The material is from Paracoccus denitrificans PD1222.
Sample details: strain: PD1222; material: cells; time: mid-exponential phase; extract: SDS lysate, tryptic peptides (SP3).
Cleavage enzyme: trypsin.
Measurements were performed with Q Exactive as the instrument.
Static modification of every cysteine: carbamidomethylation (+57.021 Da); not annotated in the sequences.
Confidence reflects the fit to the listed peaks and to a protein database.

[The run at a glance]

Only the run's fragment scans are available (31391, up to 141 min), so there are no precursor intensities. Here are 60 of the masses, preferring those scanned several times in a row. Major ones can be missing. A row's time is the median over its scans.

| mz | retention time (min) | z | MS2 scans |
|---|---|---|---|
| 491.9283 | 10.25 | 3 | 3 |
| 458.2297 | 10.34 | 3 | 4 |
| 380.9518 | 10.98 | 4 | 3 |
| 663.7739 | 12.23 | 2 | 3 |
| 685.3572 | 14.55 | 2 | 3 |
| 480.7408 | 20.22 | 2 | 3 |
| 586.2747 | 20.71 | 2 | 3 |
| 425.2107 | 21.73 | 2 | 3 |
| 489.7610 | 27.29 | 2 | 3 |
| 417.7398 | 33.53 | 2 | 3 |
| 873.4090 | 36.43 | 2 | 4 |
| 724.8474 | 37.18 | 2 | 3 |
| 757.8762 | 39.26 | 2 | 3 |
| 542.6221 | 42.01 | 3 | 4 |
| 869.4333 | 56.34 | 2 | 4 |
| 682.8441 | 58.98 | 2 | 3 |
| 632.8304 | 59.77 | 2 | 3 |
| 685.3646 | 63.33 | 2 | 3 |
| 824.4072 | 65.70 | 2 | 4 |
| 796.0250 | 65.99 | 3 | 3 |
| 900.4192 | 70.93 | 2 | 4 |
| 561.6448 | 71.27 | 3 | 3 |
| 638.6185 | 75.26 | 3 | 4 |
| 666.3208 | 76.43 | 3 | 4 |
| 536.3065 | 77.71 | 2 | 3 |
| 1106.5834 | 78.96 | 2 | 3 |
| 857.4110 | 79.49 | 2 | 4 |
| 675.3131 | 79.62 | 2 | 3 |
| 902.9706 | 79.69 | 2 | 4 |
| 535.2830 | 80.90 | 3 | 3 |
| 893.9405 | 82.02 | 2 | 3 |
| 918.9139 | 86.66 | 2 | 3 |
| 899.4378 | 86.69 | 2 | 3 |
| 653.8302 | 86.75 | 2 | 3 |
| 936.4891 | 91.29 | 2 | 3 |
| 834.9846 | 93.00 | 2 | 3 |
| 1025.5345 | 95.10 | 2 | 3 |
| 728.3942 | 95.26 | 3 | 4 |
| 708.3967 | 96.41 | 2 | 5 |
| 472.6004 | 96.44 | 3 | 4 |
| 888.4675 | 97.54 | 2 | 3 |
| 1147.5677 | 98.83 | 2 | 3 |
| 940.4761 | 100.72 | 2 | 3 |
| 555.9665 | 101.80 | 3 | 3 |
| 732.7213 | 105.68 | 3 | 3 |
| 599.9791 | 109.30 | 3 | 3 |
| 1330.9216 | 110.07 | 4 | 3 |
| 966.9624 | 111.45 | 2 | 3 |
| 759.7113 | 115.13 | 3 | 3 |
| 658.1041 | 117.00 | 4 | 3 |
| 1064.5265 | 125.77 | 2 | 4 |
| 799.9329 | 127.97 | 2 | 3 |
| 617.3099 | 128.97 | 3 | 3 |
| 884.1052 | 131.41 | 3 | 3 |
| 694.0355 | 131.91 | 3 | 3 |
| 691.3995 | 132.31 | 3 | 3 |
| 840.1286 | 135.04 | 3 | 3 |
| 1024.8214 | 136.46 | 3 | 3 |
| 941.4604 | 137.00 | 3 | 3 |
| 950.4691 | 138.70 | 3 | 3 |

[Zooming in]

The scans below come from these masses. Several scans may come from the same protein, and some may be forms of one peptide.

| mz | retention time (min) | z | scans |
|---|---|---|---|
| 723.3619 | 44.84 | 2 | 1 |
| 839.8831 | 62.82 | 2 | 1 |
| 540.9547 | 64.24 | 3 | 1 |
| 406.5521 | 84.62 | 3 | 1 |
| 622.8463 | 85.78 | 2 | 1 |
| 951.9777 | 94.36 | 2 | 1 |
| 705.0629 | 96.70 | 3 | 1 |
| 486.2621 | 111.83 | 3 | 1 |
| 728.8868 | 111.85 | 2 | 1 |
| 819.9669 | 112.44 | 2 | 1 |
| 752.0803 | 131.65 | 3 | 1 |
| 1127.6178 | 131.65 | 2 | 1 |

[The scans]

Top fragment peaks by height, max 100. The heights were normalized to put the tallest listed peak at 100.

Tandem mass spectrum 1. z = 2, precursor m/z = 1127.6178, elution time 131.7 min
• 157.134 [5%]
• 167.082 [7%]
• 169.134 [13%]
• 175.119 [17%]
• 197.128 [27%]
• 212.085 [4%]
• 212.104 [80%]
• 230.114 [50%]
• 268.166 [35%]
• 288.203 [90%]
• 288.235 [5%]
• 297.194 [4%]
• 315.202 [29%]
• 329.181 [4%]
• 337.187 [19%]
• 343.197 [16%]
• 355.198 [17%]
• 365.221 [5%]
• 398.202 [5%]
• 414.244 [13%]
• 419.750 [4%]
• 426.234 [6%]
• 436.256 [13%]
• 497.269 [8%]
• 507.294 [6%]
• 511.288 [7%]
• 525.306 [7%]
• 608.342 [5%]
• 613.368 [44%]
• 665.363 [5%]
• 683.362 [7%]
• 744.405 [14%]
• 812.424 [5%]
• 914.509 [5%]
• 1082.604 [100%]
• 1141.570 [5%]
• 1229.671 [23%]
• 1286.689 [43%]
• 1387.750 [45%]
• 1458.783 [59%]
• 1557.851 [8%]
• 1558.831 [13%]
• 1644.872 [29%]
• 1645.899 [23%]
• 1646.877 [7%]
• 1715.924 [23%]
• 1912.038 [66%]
Peak assignments: 169.134: PV-CO internal, 175.119: y1, 197.128: PV internal, 212.104: b3-H2O, 230.114: b3, 268.166: PVA internal, 288.203: y2, 315.202: a4, 329.181: ASVA internal, 343.197: b4, 355.198: PVAS internal, 525.306: PVASVA internal, 613.368: y5, 744.405: y6, 914.509: y8, 1082.604: y10, 1229.671: y11, 1286.689: y12, 1387.750: y13, 1458.783: y14, 1557.851: y15, 1644.872: y16, 1715.924: y17, 1912.038: y19
Peptide call: GTAIPVASVATGFPAGLMPLDLR
Confidence: very strong
Source protein: Deoxyribose-phosphate aldolase (Pden_3897, A1B8W9)

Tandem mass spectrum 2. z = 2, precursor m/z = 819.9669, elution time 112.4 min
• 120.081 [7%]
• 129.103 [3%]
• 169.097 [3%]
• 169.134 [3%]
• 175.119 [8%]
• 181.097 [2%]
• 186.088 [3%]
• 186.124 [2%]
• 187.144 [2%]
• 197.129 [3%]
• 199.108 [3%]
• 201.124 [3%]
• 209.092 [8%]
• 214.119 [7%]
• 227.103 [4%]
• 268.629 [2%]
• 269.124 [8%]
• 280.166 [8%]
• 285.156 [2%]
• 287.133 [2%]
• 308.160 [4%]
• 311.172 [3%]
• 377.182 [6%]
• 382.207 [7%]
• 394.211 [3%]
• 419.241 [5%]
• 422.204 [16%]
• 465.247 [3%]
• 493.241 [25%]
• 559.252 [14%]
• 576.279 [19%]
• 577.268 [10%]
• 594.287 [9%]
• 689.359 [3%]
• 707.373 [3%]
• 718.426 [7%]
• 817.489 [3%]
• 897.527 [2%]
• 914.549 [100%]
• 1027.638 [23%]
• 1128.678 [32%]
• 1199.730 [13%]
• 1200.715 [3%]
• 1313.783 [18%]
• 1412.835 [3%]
Peak assignments: 169.134: PV-CO internal, 175.119: y1, 186.088: NA internal, 186.124: VN-CO internal, 197.129: PV internal, 199.108: a2, 201.124: SL internal, 209.092: b2-H2O, 214.119: VN internal, 227.103: b2, 269.124: NAT-H2O internal, 285.156: VNA internal, 287.133: NAT internal, 308.160: b3-H2O, 311.172: PVN internal, 382.207: PVNA internal, 419.241: y3, 422.204: b4-H2O, 493.241: b5-H2O, 594.287: b6-H2O, 707.373: b7-H2O, 718.426: y6, 817.489: y7, 897.527: y8-NH3, 914.549: y8, 1027.638: y9, 1128.678: y10, 1199.730: y11, 1313.783: y12, 1412.835: y13
Peptide call: EPVNATLPVSLVMLR
Confidence: very strong
Source protein: Deoxyribose-phosphate aldolase (Pden_3897, A1B8W9)

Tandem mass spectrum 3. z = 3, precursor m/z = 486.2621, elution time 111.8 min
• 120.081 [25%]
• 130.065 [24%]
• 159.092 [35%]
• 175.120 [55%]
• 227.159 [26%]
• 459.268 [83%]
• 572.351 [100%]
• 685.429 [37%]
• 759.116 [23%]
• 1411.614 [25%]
Peak assignments: 159.092: immonium W, 175.120: y1, 459.268: y4, 572.351: y5, 685.429: y6
Peptide call: EWQAAWLLNAVR
Confidence: strong
Source protein: Deoxyribose-phosphate aldolase (Pden_3897, A1B8W9)

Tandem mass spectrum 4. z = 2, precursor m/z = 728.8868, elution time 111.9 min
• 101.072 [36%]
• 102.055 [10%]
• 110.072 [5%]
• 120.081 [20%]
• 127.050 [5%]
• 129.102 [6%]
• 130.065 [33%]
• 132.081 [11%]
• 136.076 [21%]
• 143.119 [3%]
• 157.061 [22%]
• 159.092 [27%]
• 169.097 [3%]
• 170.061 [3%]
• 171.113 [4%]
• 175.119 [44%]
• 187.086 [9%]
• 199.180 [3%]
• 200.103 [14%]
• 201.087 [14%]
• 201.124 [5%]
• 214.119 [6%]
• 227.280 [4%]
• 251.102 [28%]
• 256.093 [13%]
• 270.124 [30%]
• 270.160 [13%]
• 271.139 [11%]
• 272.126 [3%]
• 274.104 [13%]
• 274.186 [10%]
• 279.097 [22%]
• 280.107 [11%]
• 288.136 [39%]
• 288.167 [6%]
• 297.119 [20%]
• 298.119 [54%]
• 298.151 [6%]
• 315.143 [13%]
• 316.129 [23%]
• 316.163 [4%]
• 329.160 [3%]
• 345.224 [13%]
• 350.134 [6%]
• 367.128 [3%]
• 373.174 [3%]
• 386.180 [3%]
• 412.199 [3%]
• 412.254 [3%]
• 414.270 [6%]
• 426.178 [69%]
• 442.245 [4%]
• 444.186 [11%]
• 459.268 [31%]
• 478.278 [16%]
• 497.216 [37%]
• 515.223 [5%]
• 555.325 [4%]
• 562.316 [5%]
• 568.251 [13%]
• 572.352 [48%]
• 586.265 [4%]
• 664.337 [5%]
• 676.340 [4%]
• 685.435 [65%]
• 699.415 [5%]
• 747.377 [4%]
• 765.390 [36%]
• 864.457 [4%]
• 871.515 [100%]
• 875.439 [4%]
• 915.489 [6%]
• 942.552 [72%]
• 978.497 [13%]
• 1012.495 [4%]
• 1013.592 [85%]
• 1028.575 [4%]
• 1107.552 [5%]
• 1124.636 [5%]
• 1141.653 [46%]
Same neutral mass as scan 3, at another charge and at about the same time. Shared peaks include that scan's y1, y4, y5 and y6.
Peak assignments: 101.072: immonium Q, 102.055: a1, 143.119: AV-CO internal, 159.092: immonium W, 171.113: AV internal, 175.119: y1, 200.103: QA internal, 271.139: QAA internal, 274.186: y2, 288.136: a2, 298.119: b2-H2O, 315.143: WQ internal, 316.129: b2, 329.160: AAW internal, 345.224: y3, 386.180: WQA internal, 412.254: LLNA internal, 426.178: b3-H2O, 442.245: y4-NH3, 444.186: b3, 459.268: y4, 497.216: b4-H2O, 515.223: b4, 555.325: y5-NH3, 568.251: b5-H2O, 572.352: y5, 586.265: b5, 685.435: y6, 871.515: y7, 942.552: y8, 1013.592: y9, 1124.636: y10-NH3, 1141.653: y10
Peptide call: EWQAAWLLNAVR
Confidence: very strong
Source protein: Deoxyribose-phosphate aldolase (Pden_3897, A1B8W9)

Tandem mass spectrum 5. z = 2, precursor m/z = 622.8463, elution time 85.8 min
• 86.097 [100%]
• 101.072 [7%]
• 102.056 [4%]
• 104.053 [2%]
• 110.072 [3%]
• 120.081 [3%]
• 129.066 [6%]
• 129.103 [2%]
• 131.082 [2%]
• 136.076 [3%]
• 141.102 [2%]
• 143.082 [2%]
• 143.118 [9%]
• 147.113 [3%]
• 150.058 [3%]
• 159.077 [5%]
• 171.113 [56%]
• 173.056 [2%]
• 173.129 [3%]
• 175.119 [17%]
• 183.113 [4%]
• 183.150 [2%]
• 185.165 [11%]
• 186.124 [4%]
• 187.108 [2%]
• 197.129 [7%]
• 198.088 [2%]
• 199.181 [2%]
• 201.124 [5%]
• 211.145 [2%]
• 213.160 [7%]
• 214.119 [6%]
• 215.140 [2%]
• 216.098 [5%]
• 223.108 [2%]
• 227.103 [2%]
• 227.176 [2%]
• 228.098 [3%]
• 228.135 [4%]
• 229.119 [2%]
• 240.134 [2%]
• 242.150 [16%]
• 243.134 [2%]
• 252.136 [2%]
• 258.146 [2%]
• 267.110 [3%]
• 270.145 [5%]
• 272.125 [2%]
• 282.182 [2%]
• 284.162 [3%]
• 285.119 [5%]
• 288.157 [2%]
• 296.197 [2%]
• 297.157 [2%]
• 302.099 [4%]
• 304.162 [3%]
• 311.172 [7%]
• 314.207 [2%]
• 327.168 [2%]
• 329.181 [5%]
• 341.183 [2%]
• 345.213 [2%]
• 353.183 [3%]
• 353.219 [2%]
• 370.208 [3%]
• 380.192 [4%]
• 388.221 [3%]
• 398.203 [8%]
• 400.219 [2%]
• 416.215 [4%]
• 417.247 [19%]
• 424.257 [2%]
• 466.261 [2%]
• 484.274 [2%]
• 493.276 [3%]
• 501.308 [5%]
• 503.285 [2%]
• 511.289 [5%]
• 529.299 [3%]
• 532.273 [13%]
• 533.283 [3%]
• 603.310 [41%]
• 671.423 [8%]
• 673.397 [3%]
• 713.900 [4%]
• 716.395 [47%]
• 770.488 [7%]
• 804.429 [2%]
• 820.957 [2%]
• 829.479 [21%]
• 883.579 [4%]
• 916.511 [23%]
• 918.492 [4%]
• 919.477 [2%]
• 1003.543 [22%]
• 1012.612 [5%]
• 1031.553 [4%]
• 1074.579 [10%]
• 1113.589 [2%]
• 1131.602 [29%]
Peak assignments: 86.097: immonium L/I, 101.072: GA-CO internal, 102.056: immonium E, 129.066: GA internal, 131.082: AS-CO internal, 143.118: a2, 159.077: AS internal, 171.113: b2, 173.129: SL-CO internal, 175.119: y1, 183.113: SL-H2O internal, 198.088: GAS-H2O internal, 199.181: LL-CO internal, 201.124: SL internal, 215.140: IE-CO internal, 216.098: GAS internal, 227.176: LL internal, 229.119: DI internal, 242.150: b3, 243.134: IE internal, 270.145: SSL-H2O internal, 288.157: SSL internal, 296.197: SLL-H2O internal, 304.162: y2, 311.172: b4-H2O, 314.207: SLL internal, 329.181: b4, 388.221: a5, 398.203: b5-H2O, 400.219: y3-NH3, 416.215: b5, 417.247: y3, 511.289: b6-H2O, 529.299: b6, 532.273: y4, 603.310: y5, 716.395: y6, 829.479: y7, 916.511: y8, 1003.543: y9, 1074.579: y10, 1113.589: y11-H2O, 1131.602: y11
Peptide call: IGASSLLADIER
Confidence: very strong
Source protein: Deoxyribose-phosphate aldolase (Pden_3897, A1B8W9)

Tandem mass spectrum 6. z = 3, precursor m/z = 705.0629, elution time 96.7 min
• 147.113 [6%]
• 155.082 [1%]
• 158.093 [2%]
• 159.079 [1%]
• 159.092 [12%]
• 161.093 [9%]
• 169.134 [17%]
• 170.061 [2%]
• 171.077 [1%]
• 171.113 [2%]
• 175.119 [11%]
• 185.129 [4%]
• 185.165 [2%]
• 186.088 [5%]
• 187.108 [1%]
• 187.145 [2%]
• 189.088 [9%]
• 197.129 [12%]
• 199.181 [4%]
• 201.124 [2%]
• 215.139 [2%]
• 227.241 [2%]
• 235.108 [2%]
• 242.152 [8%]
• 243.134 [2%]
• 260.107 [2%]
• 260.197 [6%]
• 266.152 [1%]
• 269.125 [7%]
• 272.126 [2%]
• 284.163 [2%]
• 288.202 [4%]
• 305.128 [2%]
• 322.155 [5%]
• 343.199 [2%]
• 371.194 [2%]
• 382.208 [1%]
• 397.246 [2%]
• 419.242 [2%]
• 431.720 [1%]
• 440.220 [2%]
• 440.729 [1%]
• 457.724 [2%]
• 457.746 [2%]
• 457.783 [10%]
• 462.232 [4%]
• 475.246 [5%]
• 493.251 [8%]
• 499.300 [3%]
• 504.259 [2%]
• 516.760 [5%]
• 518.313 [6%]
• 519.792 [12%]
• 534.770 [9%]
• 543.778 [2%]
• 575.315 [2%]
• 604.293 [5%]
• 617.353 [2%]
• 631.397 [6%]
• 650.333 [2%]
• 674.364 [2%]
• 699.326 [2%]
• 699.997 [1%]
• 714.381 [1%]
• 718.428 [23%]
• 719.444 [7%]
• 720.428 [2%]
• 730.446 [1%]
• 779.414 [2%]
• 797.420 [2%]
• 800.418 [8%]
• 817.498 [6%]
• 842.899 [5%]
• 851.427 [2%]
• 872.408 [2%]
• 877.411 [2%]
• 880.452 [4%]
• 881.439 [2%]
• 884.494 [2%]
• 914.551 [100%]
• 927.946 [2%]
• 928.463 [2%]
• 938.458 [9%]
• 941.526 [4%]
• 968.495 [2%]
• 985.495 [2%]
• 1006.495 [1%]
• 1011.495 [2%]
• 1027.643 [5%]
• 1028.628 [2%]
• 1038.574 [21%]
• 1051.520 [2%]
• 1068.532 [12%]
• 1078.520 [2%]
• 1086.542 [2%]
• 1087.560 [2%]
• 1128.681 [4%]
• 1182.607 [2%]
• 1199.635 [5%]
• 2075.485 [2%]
Relative to scan 2, this peptide measures about 474.25 Da heavier. The peaks in common include that scan's y1, y3, y6, y7, y8, y9 and y10.
Peak assignments: 158.093: y1-NH3, 161.093: a2, 169.134: PV-CO internal, 171.077: b2-H2O, 175.119: y1, 186.088: NA internal, 187.108: VS internal, 187.145: TL-CO internal, 189.088: b2, 197.129: PV internal, 201.124: SL internal, 215.139: TL internal, 266.152: PVS-H2O internal, 272.126: b3-H2O, 284.163: PVS internal, 288.202: y2, 382.208: PVNA internal, 397.246: LPVS internal, 419.242: y3, 457.783: y8++, 475.246: b5, 493.251: b10++, 518.313: y4, 534.770: b11-H2O++, 543.778: b11++, 604.293: b6, 631.397: y5, 718.428: y6, 800.418: b8, 817.498: y7, 914.551: y8, 985.495: b10, 1027.643: y9, 1068.532: b11-H2O, 1086.542: b11, 1128.681: y10, 1182.607: b12-NH3, 1199.635: b12
Peptide call: TSTGKEPVNATLPVSLVMLR
Confidence: very strong
Source protein: Deoxyribose-phosphate aldolase (Pden_3897, A1B8W9)
Further peaks fit a co-eluting peptide: AGLEPGPLWEAIR/2 at m/z 704.88, with 242.152: b3, 371.194: b4, 674.364: y5, 884.494: y7, 941.526: y8, 1038.574: y9

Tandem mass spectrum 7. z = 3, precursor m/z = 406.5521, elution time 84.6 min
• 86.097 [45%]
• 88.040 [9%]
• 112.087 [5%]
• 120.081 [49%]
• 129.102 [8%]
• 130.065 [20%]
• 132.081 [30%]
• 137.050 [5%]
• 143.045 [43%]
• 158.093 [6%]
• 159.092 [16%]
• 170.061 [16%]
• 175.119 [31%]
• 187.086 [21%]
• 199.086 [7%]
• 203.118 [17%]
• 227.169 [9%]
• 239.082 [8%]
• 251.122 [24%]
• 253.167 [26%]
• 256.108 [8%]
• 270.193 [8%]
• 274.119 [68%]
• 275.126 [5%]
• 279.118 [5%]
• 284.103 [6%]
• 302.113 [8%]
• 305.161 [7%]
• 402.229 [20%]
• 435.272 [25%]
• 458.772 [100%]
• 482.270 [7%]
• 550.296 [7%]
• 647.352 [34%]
Peak assignments: 86.097: immonium L/I, 88.040: a1, 112.087: immonium R-NH3, 120.081: immonium F, 158.093: y1-NH3, 159.092: immonium W, 175.119: y1, 270.193: LR internal, 274.119: a2, 284.103: b2-H2O, 302.113: b2, 305.161: y2-NH3, 402.229: y6++, 435.272: y3, 458.772: y7++, 482.270: LRPD internal, 550.296: y4, 647.352: y5
Peptide call: DWLRPDLFR
Confidence: very strong
Source protein: Deoxyribose-phosphate aldolase (Pden_3897, A1B8W9)

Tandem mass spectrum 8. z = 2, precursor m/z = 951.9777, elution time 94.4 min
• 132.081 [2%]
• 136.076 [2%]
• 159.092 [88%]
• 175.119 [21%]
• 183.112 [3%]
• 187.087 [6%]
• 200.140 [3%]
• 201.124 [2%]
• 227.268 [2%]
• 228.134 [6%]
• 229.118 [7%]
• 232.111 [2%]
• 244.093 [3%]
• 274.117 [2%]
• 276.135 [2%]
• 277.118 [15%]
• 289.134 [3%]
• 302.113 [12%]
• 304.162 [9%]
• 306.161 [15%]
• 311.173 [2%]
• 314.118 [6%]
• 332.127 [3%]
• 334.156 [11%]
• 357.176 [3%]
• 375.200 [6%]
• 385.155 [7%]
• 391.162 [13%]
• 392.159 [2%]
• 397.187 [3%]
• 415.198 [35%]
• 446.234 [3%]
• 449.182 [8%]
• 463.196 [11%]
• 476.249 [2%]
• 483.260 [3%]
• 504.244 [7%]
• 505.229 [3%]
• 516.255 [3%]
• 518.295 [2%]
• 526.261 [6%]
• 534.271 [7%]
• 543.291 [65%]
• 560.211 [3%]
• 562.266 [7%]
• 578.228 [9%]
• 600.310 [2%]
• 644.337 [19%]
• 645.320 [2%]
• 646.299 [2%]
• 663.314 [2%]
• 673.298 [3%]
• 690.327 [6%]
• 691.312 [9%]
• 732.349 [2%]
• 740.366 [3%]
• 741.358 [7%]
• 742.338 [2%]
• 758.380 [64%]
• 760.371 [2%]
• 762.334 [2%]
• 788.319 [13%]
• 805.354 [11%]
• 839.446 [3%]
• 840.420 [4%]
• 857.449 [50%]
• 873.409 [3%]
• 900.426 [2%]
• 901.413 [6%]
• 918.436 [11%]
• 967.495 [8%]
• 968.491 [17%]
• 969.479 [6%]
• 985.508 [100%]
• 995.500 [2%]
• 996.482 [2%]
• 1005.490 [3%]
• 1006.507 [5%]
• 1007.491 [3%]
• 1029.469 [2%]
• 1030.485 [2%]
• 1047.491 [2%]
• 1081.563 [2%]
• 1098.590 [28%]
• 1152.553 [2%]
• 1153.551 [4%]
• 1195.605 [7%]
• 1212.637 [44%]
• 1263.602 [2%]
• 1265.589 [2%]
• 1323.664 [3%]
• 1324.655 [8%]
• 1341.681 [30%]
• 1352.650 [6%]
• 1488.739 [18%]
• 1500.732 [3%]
Peak assignments: 159.092: immonium W, 175.119: y1, 200.140: NI-CO internal, 201.124: a2, 228.134: NI internal, 229.118: b2, 244.093: EN internal, 274.117: DW-CO internal, 277.118: FE internal, 302.113: DW internal, 304.162: y2, 306.161: WF-CO internal, 334.156: WF internal, 357.176: ENI internal, 375.200: y3, 391.162: FEN internal, 397.187: b3-H2O, 415.198: b3, 446.234: y4, 449.182: DWF internal, 463.196: WFE internal, 504.244: FENI internal, 526.261: y5-NH3, 534.271: a4, 543.291: y5, 562.266: b4, 578.228: DWFE internal, 644.337: y6, 663.314: a5, 673.298: b5-H2O, 691.312: b5, 740.366: y7-H2O, 741.358: y7-NH3, 758.380: y7, 788.319: b6-NH3, 805.354: b6, 840.420: y8-NH3, 857.449: y8, 900.426: b7-H2O, 901.413: b7-NH3, 918.436: b7, 967.495: y9-H2O, 985.508: y9, 1029.469: b8-NH3, 1081.563: y10-NH3, 1098.590: y10, 1195.605: y11-NH3, 1212.637: y11, 1323.664: y12-H2O, 1324.655: y12-NH3, 1341.681: y12, 1488.739: y13
Peptide call: LDWFENIQVNTPAAER
Confidence: strong
Source protein: Deoxyribose-phosphate aldolase (Pden_3897, A1B8W9)
Further peaks fit a co-eluting peptide: EMAAFAQFGSDLDAATQK/2 at m/z 950.94, with 332.127: b3, 518.295: y5, 1005.490: y10, 1152.553: y11

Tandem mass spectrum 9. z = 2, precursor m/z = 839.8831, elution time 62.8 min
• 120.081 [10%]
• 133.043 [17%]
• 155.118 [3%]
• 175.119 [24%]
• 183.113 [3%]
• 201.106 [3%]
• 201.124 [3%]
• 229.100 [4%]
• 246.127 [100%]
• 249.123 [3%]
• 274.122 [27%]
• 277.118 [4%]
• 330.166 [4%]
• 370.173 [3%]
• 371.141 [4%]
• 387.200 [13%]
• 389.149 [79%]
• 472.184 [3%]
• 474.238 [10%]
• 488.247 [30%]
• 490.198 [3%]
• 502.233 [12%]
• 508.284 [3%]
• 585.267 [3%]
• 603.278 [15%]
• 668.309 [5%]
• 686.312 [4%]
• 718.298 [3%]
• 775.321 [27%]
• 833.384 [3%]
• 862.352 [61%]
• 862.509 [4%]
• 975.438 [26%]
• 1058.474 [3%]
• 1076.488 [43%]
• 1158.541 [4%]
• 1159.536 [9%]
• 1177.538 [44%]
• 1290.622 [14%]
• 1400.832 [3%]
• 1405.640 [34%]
Peak assignments: 133.043: a1, 175.119: y1, 183.113: LS-H2O internal, 201.124: LS internal, 246.127: a2, 274.122: b2, 330.166: DLT internal, 370.173: y3-NH3, 371.141: b3-H2O, 387.200: y3, 389.149: b3, 474.238: a4, 488.247: y4, 502.233: b4, 585.267: b5-H2O, 603.278: b5, 686.312: b6-H2O, 718.298: y6, 775.321: y7, 862.352: y8, 975.438: y9, 1058.474: b10-H2O, 1076.488: b10, 1177.538: y11, 1290.622: y12, 1405.640: y13
Peptide call: CIDLTTLSGDDTPDR
Confidence: very strong
Source protein: Deoxyribose-phosphate aldolase (Pden_3897, A1B8W9)

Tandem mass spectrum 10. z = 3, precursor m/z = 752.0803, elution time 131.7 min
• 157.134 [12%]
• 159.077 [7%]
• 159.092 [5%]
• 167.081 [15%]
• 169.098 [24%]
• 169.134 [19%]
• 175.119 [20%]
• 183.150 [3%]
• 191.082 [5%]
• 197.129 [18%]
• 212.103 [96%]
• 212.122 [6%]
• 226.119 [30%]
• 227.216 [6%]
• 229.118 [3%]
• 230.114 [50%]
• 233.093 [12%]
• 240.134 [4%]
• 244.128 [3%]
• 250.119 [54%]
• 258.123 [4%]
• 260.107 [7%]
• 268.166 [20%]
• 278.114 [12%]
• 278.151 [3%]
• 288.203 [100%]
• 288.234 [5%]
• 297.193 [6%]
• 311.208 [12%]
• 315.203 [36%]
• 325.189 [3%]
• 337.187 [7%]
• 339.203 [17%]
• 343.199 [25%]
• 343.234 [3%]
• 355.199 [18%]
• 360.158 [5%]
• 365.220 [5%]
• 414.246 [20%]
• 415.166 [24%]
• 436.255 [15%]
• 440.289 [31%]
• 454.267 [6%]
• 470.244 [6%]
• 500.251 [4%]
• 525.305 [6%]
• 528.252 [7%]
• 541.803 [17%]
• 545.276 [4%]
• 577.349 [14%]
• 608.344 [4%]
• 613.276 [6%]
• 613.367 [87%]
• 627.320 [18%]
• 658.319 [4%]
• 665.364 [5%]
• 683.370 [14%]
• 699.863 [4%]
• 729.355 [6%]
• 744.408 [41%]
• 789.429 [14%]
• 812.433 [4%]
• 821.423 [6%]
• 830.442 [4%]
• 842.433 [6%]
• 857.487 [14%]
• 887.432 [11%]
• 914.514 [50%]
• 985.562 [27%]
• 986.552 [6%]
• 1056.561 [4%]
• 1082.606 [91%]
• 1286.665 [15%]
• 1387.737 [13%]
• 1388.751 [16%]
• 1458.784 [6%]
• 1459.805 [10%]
The same neutral mass as scan 1, at another charge and at about the same time. Recurring here: scan 1's y1, y2, y5, y6, y8, y10, y13 and y14.
Peak assignments: 159.077: b2, 169.098: PA internal, 169.134: PV-CO internal, 175.119: y1, 197.129: PV internal, 212.103: b3-H2O, 226.119: PAG internal, 229.118: LD internal, 230.114: b3, 268.166: PVA internal, 288.203: y2, 315.203: a4, 325.189: b4-H2O, 339.203: PAGL internal, 343.199: b4, 355.199: PVAS internal, 454.267: PVASV internal, 470.244: PAGLM internal, 525.305: PVASVA internal, 541.803: y10++, 613.367: y5, 744.408: y6, 857.487: y7, 914.514: y8, 985.562: y9, 1082.606: y10, 1387.737: y13, 1388.751: y13 M+1, 1458.784: y14
Peptide call: GTAIPVASVATGFPAGLMPLDLR
Confidence: very strong
Source protein: Deoxyribose-phosphate aldolase (Pden_3897, A1B8W9)

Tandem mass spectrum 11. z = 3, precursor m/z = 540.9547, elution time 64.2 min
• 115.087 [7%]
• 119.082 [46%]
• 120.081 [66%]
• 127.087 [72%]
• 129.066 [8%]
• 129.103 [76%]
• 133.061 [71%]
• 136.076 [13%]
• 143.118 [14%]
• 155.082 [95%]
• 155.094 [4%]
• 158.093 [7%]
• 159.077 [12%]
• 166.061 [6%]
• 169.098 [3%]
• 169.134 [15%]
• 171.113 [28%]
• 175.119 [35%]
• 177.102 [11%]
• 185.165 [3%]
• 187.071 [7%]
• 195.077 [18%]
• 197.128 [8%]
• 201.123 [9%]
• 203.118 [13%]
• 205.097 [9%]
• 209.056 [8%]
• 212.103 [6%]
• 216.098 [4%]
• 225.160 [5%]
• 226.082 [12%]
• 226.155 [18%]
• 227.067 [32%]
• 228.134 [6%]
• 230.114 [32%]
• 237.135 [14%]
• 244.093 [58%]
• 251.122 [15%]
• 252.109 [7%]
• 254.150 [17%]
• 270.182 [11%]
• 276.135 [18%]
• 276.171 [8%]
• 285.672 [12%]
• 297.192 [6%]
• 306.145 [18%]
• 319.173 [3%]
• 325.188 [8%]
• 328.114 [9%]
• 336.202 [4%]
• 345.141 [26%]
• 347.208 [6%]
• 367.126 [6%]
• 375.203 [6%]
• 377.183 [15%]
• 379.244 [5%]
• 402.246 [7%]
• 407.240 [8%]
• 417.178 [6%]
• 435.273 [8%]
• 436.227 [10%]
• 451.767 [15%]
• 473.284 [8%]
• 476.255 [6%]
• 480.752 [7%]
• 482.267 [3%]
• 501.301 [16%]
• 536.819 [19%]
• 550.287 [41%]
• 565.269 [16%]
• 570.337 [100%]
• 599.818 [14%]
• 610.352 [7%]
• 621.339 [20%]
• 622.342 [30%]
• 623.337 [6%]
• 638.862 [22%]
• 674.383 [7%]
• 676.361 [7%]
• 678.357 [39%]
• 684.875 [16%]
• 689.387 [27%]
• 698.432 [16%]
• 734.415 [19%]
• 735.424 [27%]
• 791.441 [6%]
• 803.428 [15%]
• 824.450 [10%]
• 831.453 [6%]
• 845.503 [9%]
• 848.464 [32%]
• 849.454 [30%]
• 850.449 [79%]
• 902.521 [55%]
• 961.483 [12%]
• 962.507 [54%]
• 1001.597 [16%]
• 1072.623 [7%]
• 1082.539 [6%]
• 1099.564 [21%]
Peak assignments: 120.081: immonium F, 158.093: y1-NH3, 175.119: y1, 216.098: a2, 226.082: b2-H2O, 227.067: b2-NH3, 228.134: AVG internal, 244.093: b2, 276.135: GFA internal, 285.672: y6++, 297.192: KPA internal, 306.145: TGF internal, 328.114: b3-NH3, 345.141: b3, 375.203: GFAV internal, 377.183: TGFA internal, 402.246: y4, 451.767: y9++, 473.284: y5, 501.301: y10++, 536.819: y11++, 570.337: y6, 610.352: y12++, 638.862: y13++, 689.387: y14++, 698.432: y7, 845.503: y8, 902.521: y9, 1001.597: y10, 1072.623: y11
Peptide call: DQTGFAVGFKPAGGLR
Confidence: very strong
Source protein: Deoxyribose-phosphate aldolase (Pden_3897, A1B8W9)

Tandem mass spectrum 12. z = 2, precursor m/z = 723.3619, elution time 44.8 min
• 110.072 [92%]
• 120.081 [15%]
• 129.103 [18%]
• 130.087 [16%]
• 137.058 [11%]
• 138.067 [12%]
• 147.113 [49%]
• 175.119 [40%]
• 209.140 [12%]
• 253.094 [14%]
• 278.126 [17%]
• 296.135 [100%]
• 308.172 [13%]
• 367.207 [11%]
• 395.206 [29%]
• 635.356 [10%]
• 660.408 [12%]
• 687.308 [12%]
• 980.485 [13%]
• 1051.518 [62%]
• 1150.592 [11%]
Peak assignments: 110.072: immonium H, 120.081: immonium F, 129.103: y1-H2O, 130.087: y1-NH3, 147.113: y1, 278.126: b3-H2O, 296.135: b3, 308.172: HVA internal, 367.207: a4, 395.206: b4, 980.485: y9, 1051.518: y10, 1150.592: y11
Peptide call: ASHVAMQAGADFIK
Confidence: strong
Source protein: Deoxyribose-phosphate aldolase (Pden_3897, A1B8W9)

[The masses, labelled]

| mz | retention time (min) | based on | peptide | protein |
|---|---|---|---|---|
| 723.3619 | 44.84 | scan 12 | ASHVAMQAGADFIK | Deoxyribose-phosphate aldolase (A1B8W9) |
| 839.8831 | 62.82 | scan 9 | CIDLTTLSGDDTPDR | Deoxyribose-phosphate aldolase (A1B8W9) |
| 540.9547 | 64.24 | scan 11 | DQTGFAVGFKPAGGLR | Deoxyribose-phosphate aldolase (A1B8W9) |
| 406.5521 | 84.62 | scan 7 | DWLRPDLFR | Deoxyribose-phosphate aldolase (A1B8W9) |
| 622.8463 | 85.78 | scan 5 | IGASSLLADIER | Deoxyribose-phosphate aldolase (A1B8W9) |
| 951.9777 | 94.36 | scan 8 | LDWFENIQVNTPAAER | Deoxyribose-phosphate aldolase (A1B8W9) |
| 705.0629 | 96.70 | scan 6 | TSTGKEPVNATLPVSLVMLR | Deoxyribose-phosphate aldolase (A1B8W9) |
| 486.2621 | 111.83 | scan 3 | EWQAAWLLNAVR | Deoxyribose-phosphate aldolase (A1B8W9) |
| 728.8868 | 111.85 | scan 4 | EWQAAWLLNAVR | Deoxyribose-phosphate aldolase (A1B8W9) |
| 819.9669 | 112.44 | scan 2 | EPVNATLPVSLVMLR | Deoxyribose-phosphate aldolase (A1B8W9) |
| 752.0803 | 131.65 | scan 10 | GTAIPVASVATGFPAGLMPLDLR | Deoxyribose-phosphate aldolase (A1B8W9) |
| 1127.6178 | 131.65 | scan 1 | GTAIPVASVATGFPAGLMPLDLR | Deoxyribose-phosphate aldolase (A1B8W9) |

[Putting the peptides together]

- Scans 1, 2, 3, 4, 5, 6, 7, 8, 9, 10, 11 and 12: 10 peptides of Deoxyribose-phosphate aldolase (Pden_3897, A1B8W9). These scans cover residues 12-27, 41-67, 113-135, 201-234, 241-256 and 275-295 of its 314 residues.